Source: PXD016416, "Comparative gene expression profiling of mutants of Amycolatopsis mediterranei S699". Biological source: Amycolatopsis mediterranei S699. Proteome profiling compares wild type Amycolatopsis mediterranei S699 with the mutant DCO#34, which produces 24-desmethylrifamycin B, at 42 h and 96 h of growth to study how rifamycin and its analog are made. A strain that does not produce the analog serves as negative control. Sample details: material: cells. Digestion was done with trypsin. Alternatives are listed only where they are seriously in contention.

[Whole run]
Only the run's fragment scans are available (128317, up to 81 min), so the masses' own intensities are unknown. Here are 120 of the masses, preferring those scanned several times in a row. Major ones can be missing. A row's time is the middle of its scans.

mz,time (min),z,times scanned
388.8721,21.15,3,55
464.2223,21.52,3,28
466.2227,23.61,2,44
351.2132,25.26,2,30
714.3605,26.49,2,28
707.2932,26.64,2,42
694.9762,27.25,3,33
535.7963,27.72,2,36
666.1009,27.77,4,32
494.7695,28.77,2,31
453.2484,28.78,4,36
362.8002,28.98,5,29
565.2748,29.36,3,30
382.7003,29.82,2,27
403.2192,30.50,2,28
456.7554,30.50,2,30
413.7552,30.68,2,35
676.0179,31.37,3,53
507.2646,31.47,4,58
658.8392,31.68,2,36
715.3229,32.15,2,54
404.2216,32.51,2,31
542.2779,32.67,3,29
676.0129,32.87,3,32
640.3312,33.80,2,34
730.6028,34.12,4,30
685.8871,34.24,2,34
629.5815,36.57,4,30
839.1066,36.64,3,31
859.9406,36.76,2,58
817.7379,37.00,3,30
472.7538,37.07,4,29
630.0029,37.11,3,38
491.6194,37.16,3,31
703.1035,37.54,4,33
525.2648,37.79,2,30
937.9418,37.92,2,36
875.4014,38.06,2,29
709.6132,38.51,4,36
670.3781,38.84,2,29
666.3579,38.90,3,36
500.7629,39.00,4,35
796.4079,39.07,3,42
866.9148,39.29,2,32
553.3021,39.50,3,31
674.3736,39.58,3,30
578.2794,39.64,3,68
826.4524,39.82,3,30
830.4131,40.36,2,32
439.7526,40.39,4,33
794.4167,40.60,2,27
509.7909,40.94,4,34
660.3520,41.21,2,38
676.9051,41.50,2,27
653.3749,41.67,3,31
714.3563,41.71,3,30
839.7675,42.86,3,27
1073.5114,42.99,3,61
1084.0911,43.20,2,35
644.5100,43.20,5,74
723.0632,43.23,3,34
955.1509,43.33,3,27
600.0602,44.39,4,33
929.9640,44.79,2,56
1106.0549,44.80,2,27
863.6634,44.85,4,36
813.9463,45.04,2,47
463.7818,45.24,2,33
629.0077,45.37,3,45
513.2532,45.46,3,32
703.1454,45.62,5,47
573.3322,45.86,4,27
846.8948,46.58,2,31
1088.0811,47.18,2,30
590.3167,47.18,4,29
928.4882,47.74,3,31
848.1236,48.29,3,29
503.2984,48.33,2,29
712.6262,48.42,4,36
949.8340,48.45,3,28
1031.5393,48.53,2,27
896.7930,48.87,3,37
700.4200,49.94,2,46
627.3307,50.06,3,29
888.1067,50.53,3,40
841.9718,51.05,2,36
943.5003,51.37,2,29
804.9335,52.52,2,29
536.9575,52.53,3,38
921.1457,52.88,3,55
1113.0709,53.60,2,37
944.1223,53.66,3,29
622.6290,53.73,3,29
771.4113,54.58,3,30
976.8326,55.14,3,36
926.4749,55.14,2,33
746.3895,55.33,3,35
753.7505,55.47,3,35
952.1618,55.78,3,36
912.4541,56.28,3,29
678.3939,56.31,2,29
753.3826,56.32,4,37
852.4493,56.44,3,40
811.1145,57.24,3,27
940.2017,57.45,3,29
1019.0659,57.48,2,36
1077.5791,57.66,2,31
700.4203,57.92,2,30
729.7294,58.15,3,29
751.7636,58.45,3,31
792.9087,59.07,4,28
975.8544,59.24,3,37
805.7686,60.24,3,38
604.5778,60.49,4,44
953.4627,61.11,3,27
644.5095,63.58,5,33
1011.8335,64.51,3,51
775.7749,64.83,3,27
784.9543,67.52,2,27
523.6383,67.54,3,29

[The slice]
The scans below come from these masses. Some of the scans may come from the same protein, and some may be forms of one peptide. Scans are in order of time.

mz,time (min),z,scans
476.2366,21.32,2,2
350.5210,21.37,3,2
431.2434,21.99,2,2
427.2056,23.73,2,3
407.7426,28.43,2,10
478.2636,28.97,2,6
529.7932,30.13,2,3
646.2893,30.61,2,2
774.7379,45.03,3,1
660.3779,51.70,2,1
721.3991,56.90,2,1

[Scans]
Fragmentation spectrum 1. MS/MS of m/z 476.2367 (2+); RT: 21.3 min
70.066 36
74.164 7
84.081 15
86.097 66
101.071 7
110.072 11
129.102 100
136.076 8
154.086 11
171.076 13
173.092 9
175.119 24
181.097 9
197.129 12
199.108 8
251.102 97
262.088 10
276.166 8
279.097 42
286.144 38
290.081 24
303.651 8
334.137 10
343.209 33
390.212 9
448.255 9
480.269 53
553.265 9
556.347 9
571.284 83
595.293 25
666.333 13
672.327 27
What each peak is: 70.066 [Imm-P], 86.097 [Imm-L/I], 110.072 [Imm-H], 175.119 [y1+], 343.209 [y3+], 390.212 [y7++], 480.269 [y4+], 595.293 [y5+], 666.333 [y6+]
Top hit: GDLADHPAR (confidence 0.99)

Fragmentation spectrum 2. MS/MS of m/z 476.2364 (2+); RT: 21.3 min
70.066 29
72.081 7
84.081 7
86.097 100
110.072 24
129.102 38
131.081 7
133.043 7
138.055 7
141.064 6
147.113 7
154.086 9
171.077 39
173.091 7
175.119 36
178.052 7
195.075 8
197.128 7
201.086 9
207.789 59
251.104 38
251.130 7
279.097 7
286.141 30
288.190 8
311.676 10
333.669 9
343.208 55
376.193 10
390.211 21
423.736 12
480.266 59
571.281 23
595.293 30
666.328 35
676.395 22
Same precursor as scan 1 and at about the same time. The peaks in common include scan 1's y1+, y3+, y4+, y5+, y6+ and y7++.
What each peak is: 70.066 [Imm-P], 86.097 [Imm-L/I], 110.072 [Imm-H], 175.119 [y1+], 286.141 [b3+], 333.669 [y6++], 343.208 [y3+], 390.211 [y7++], 480.266 [y4+], 595.293 [y5+], 666.328 [y6+]
Top hit: GDLADHPAR (confidence 0.99)

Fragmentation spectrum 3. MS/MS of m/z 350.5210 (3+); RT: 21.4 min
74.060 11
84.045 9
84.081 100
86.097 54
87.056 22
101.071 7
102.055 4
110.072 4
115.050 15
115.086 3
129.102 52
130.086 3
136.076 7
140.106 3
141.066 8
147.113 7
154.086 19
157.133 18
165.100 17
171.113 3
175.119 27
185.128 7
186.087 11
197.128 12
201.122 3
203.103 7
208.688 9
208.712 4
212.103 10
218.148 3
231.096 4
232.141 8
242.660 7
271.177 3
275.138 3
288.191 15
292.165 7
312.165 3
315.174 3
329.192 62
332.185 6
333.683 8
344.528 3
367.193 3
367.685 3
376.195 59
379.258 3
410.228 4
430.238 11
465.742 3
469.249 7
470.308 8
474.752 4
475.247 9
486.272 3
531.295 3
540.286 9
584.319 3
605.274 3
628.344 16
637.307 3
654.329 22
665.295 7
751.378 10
What each peak is: 74.060 [y1++], 84.081 [Imm-K-NH3], 86.097 [Imm-L/I], 87.056 [a2+], 110.072 [Imm-H], 115.050 [b2+], 129.102 [y1-H2O+], 130.086 [y1-NH3+], 147.113 [y1+], 186.087 [b3+], 201.122 [y2-NH3+], 218.148 [y2+], 367.685 [y7-NH3++], 376.195 [y7++], 469.249 [y4+], 540.286 [y5+], 605.274 [internal PNAHNA], 637.307 [y6-NH3+], 654.329 [y6+], 751.378 [y7+]
Top hit: GGALPNAHNAK (confidence 0.99)

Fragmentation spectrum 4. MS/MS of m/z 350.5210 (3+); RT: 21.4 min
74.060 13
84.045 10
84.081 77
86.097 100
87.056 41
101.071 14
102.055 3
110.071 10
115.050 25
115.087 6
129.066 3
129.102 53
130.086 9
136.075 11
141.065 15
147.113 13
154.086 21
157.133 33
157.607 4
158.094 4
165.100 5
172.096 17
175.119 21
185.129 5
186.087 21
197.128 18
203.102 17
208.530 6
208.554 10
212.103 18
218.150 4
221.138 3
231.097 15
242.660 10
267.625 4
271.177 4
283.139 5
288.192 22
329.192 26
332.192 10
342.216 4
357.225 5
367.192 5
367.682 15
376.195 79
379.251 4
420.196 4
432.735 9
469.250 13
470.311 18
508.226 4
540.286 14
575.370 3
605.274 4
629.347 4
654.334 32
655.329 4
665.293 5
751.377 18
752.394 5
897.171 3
Same precursor as scan 3 and at about the same time. Shared peaks include that scan's y1+, y1++, y2+, y4+, y5+, y6+, y7+ and y7++.
What each peak is: 74.060 [y1++], 84.081 [Imm-K-NH3], 86.097 [Imm-L/I], 87.056 [a2+], 101.071 [internal GA-CO], 110.071 [Imm-H], 115.050 [b2+], 129.066 [internal GA], 129.102 [y1-H2O+], 130.086 [y1-NH3+], 147.113 [y1+], 157.133 [internal AL-CO], 158.094 [a3+], 185.129 [internal AL], 186.087 [b3+], 212.103 [internal PN], 218.150 [y2+], 283.139 [internal PNA], 332.192 [y3+], 367.682 [y7-NH3++], 376.195 [y7++], 420.196 [internal PNAH], 432.735 [y8++], 469.250 [y4+], 540.286 [y5+], 605.274 [internal PNAHNA], 654.334 [y6+], 751.377 [y7+]
Top hit: GGALPNAHNAK (confidence 0.99)

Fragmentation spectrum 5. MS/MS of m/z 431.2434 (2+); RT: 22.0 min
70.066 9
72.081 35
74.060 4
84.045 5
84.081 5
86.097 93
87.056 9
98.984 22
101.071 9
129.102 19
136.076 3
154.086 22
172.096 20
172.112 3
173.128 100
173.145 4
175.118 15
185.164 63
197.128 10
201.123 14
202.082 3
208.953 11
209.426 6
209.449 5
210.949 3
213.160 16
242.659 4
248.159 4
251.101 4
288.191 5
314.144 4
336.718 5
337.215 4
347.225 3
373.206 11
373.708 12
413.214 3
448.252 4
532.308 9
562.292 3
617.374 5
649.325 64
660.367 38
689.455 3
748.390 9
What each peak is: 72.081 [Imm-V], 86.097 [Imm-L/I], 87.056 [Imm-N], 175.118 [y1+], 185.164 [a2+], 202.082 [internal SN], 213.160 [b2+], 448.252 [y4+], 562.292 [y5+], 649.325 [y6+], 748.390 [y7+]
Top hit: IVSNSSVR (confidence 0.99)

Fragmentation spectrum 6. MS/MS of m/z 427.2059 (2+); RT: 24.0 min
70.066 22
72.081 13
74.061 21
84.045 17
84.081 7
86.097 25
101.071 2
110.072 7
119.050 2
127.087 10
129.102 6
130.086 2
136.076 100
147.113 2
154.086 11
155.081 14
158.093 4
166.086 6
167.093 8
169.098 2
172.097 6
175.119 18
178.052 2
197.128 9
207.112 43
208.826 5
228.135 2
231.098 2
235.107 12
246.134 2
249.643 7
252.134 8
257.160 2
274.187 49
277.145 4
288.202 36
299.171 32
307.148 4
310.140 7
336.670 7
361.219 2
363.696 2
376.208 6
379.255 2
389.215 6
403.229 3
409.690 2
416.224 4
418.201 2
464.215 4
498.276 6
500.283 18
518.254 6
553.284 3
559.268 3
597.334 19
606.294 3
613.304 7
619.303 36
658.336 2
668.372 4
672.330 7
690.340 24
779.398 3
What each peak is: 72.081 [Imm-V], 74.061 [Imm-T], 84.045 [Imm-E-H2O], 136.076 [Imm-Y], 158.093 [y1-NH3+], 175.119 [y1+], 207.112 [a2+], 231.098 [internal TE], 235.107 [b2+], 257.160 [y2-NH3+], 274.187 [y2+], 336.670 [y6-H2O++], 389.215 [y3+], 418.201 [p-H2O++], 518.254 [y4+], 619.303 [y5+], 672.330 [y6-H2O+], 690.340 [y6+]
Top hit: YATEDVR (confidence 0.99)

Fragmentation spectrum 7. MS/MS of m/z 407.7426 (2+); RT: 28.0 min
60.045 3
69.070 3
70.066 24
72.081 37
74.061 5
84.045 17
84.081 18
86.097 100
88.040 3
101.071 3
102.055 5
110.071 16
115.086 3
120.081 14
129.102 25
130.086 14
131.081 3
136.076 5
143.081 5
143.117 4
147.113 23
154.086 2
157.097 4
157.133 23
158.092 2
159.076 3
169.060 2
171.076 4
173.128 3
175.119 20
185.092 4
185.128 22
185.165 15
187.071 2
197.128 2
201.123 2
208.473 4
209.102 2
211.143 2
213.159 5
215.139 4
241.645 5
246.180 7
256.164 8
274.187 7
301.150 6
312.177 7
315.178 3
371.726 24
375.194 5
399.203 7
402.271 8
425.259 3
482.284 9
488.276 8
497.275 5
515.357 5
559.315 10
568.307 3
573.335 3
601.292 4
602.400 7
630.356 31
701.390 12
What each peak is: 84.045 [Imm-E-H2O], 86.097 [Imm-L/I], 102.055 [Imm-E], 157.133 [a2+], 158.092 [y1-NH3+], 175.119 [y1+], 185.128 [b2+], 256.164 [b3+], 375.194 [y3+], 488.276 [y4+], 559.315 [y5+], 630.356 [y6+], 701.390 [y7+]
Top hit: IAAALAER (confidence 0.98)

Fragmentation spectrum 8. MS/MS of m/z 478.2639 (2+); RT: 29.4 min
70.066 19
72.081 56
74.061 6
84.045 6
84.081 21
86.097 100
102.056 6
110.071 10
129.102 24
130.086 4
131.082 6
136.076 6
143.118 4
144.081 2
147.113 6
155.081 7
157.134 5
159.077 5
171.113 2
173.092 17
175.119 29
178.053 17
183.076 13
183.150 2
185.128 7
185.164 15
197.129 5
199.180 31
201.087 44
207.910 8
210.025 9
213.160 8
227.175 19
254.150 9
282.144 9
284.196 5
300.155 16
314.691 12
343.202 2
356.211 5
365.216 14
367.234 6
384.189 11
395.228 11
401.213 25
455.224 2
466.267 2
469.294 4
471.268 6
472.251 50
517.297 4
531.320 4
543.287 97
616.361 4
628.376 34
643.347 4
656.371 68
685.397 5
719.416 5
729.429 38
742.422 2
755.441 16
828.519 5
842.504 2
What each peak is: 70.066 [Imm-P], 72.081 [Imm-V], 84.045 [Imm-E-H2O], 86.097 [Imm-L/I], 102.056 [a1+], 143.118 [internal AV-CO], 157.134 [internal LA-CO], 171.113 [internal AV], 173.092 [a2+], 175.119 [y1+], 183.076 [b2-H2O+], 185.128 [internal LA], 185.164 [internal VL-CO], 201.087 [b2+], 213.160 [internal VL], 282.144 [b3-H2O+], 284.196 [internal AVL], 300.155 [b3+], 384.189 [y3-NH3+], 395.228 [b4-H2O+], 401.213 [y3+], 455.224 [y4-NH3+], 466.267 [b5-H2O+], 472.251 [y4+], 543.287 [y5+], 656.371 [y6+], 755.441 [y7+]
Top hit: EAVLAAPER (confidence 0.99)

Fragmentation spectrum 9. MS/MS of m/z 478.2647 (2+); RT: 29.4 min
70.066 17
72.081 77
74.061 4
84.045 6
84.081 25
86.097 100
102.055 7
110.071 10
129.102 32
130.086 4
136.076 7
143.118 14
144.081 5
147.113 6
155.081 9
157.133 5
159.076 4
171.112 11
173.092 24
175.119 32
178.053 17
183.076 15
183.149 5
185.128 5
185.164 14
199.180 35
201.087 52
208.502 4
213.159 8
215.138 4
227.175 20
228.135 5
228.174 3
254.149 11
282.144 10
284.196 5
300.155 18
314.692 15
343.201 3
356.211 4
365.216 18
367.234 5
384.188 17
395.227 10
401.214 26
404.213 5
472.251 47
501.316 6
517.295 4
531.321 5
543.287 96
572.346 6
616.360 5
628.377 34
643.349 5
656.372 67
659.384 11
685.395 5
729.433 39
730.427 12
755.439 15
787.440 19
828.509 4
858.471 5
The same precursor as scan 8 and at about the same time. Recurring here: scan 8's b2+, b3+, y1+, y3+, y4+, y5+, y6+ and y7+.
What each peak is: 70.066 [Imm-P], 72.081 [Imm-V], 84.045 [Imm-E-H2O], 86.097 [Imm-L/I], 102.055 [a1+], 143.118 [internal AV-CO], 157.133 [internal LA-CO], 171.112 [internal AV], 173.092 [a2+], 175.119 [y1+], 183.076 [b2-H2O+], 185.128 [internal LA], 185.164 [internal VL-CO], 201.087 [b2+], 213.159 [internal VL], 282.144 [b3-H2O+], 284.196 [internal AVL], 300.155 [b3+], 384.188 [y3-NH3+], 395.227 [b4-H2O+], 401.214 [y3+], 472.251 [y4+], 543.287 [y5+], 656.372 [y6+], 755.439 [y7+]
Top hit: EAVLAAPER (confidence 0.99)

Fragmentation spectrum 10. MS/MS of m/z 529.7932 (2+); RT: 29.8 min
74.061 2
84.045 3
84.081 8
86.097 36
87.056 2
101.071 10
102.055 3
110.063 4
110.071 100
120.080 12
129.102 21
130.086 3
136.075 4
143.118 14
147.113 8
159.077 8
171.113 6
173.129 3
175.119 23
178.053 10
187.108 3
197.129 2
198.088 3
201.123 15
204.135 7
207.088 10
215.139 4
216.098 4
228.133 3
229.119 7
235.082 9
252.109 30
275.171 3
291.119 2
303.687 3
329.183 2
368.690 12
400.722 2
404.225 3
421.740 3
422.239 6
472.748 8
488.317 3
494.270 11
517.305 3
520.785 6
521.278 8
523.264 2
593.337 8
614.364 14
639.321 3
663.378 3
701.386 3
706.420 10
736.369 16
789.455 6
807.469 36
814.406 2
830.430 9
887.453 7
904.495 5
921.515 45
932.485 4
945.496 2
What each peak is: 74.061 [Imm-T], 86.097 [Imm-L/I], 87.056 [Imm-N], 110.071 [Imm-H], 136.075 [Imm-Y], 175.119 [y1+], 197.129 [internal TL-H2O], 198.088 [internal NT-H2O], 215.139 [internal TL], 216.098 [internal NT], 235.082 [b2-NH3+], 252.109 [b2+], 329.183 [internal NTL], 494.270 [y4+], 520.785 [p-H2O++], 521.278 [p-NH3++], 593.337 [y5+], 706.420 [y6+], 789.455 [y7-H2O+], 807.469 [y7+], 904.495 [y8-NH3+], 921.515 [y8+]
Top hit: HNTLVYGVR (confidence 0.99)

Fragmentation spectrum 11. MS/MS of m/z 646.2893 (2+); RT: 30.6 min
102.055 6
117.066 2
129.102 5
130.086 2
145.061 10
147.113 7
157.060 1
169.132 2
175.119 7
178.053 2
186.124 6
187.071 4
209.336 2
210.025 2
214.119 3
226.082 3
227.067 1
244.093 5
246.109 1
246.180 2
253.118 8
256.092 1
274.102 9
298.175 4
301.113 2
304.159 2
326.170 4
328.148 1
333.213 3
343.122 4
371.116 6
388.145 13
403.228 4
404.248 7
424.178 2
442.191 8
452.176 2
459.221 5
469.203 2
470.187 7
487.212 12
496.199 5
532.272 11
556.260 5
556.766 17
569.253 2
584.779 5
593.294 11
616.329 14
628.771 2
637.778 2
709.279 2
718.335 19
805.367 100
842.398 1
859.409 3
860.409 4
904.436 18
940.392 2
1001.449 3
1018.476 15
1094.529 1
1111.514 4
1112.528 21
What each peak is: 102.055 [Imm-E], 117.066 [a2+], 145.061 [b2+], 175.119 [y1+], 186.124 [internal NV-CO], 187.071 [internal GE], 214.119 [internal NV], 226.082 [internal EN-H2O], 244.093 [internal EN], 246.109 [a3+], 256.092 [b3-H2O+], 274.102 [b3+], 301.113 [internal GEN], 304.159 [y2+], 371.116 [b4-NH3+], 388.145 [b4+], 403.228 [y3+], 459.221 [a5+], 469.203 [b5-H2O+], 470.187 [b5-NH3+], 487.212 [b5+], 532.272 [y4+], 637.778 [p-NH3++], 718.335 [y6+], 805.367 [y7+], 904.436 [y8+], 1001.449 [y9-NH3+], 1018.476 [y9+]
Top hit: SGENVSADEVER (confidence 0.99)

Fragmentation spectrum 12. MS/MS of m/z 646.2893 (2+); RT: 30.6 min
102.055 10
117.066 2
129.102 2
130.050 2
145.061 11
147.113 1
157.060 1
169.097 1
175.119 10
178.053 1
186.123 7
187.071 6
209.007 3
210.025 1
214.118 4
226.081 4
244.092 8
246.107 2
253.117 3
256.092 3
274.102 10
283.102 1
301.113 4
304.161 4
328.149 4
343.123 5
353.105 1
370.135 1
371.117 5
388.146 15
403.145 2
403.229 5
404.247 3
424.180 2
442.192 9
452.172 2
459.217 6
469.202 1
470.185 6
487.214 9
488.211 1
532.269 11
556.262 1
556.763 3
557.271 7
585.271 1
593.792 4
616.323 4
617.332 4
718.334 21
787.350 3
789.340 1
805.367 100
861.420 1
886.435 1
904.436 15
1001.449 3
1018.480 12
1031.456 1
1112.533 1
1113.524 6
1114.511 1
Same precursor as scan 11 and at about the same time. Shared peaks include scan 11's y1+, y2+, y3+, y4+, y6+, y7+, y8+ and y9+.
What each peak is: 102.055 [Imm-E], 117.066 [a2+], 145.061 [b2+], 175.119 [y1+], 186.123 [internal NV-CO], 187.071 [internal GE], 214.118 [internal NV], 226.081 [internal EN-H2O], 244.092 [internal EN], 246.107 [a3+], 256.092 [b3-H2O+], 274.102 [b3+], 283.102 [internal GEN-H2O], 301.113 [internal GEN], 304.161 [y2+], 370.135 [b4-H2O+], 371.117 [b4-NH3+], 388.146 [b4+], 403.145 [internal SADE], 403.229 [y3+], 459.217 [a5+], 469.202 [b5-H2O+], 470.185 [b5-NH3+], 487.214 [b5+], 532.269 [y4+], 718.334 [y6+], 787.350 [y7-H2O+], 805.367 [y7+], 904.436 [y8+], 1001.449 [y9-NH3+], 1018.480 [y9+]
Top hit: SGENVSADEVER (confidence 0.99)

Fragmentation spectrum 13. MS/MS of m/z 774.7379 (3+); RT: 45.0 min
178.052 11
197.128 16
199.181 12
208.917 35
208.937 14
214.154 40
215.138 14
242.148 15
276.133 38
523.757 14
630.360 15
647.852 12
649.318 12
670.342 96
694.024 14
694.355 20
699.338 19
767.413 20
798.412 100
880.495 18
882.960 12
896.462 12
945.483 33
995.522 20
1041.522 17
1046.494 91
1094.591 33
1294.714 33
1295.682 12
What each peak is: 214.154 [a2+], 242.148 [b2+], 630.360 [y5+], 647.852 [y11++], 694.355 [y18+++], 767.413 [y6+], 880.495 [y7+], 995.522 [y8+], 1094.591 [y9+], 1294.714 [y11+]
Top hit: QLSTENQQVTVVDIHNLVER (confidence 0.90)

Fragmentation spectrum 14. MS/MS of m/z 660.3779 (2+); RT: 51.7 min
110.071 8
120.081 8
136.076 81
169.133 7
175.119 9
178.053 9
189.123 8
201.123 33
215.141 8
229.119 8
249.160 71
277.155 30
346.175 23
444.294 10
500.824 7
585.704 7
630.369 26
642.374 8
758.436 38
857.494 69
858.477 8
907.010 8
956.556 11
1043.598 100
What each peak is: 136.076 [Imm-Y], 175.119 [y1+], 201.123 [internal LS], 249.160 [a2+], 277.155 [b2+], 346.175 [b3-H2O+], 444.294 [y4+], 630.369 [y5+], 758.436 [y6+], 857.494 [y7+], 956.556 [y8+], 1043.598 [y9+]
Top hit: YLSVVQWGVLR (confidence 0.99)

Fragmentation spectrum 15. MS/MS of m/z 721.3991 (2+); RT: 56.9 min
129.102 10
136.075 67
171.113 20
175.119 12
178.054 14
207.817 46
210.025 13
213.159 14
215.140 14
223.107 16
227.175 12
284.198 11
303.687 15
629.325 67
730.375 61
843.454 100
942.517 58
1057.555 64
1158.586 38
What each peak is: 171.113 [b2+], 175.119 [y1+], 213.159 [internal VL], 215.140 [internal LT], 284.198 [b3+], 629.325 [y5+], 730.375 [y6+], 843.454 [y7+], 942.517 [y8+], 1057.555 [y9+], 1158.586 [y10+]
Top hit: IGLTDVLTPDELR (confidence 0.99)

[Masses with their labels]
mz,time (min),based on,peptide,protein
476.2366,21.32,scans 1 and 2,GDLADHPAR,ATPase (A0A9R0NTD4)
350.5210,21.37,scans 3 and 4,GGALPNAHNAK,ATPase (A0A9R0NTD4)
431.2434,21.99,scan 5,IVSNSSVR,ATPase (A0A9R0NTD4)
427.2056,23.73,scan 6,YATEDVR,Cytochrome P450 (A0A9R0NSI6)
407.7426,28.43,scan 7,IAAALAER,Acyl-CoA synthetase (A0A9R0P6G3)
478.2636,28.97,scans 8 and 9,EAVLAAPER,Cytochrome P450 (A0A9R0NSI6)
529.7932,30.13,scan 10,HNTLVYGVR,Cytochrome P450 (A0A9R0NSI6)
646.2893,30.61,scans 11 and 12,SGENVSADEVER,Acyl-CoA synthetase (A0A9R0P6G3)
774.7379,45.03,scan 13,QLSTENQQVTVVDIHNLVER,ATPase (A0A9R0NTD4)
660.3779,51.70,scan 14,YLSVVQWGVLR,Cytochrome P450 (A0A9R0NSI6)
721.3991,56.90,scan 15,IGLTDVLTPDELR,Acyl-CoA synthetase (A0A9R0P6G3)

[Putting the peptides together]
- Scans 1, 2, 3, 4, 5 and 13: 4 peptides of ATPase (RAM_08705, A0A9R0NTD4). These scans cover residues 183-193, 373-401 and 478-485 of its 583 residues.
- Scans 6, 8, 9, 10 and 14: 4 peptides of Cytochrome P450 (RAM_06750, A0A9R0NSI6). These scans cover residues 262-270, 278-295 and 384-392 of its 399 residues.
- Scans 7, 11, 12 and 15: 3 peptides of Acyl-CoA synthetase (RAM_43125, A0A9R0P6G3). These scans cover residues 48-55, 124-136 and 400-411 of its 507 residues.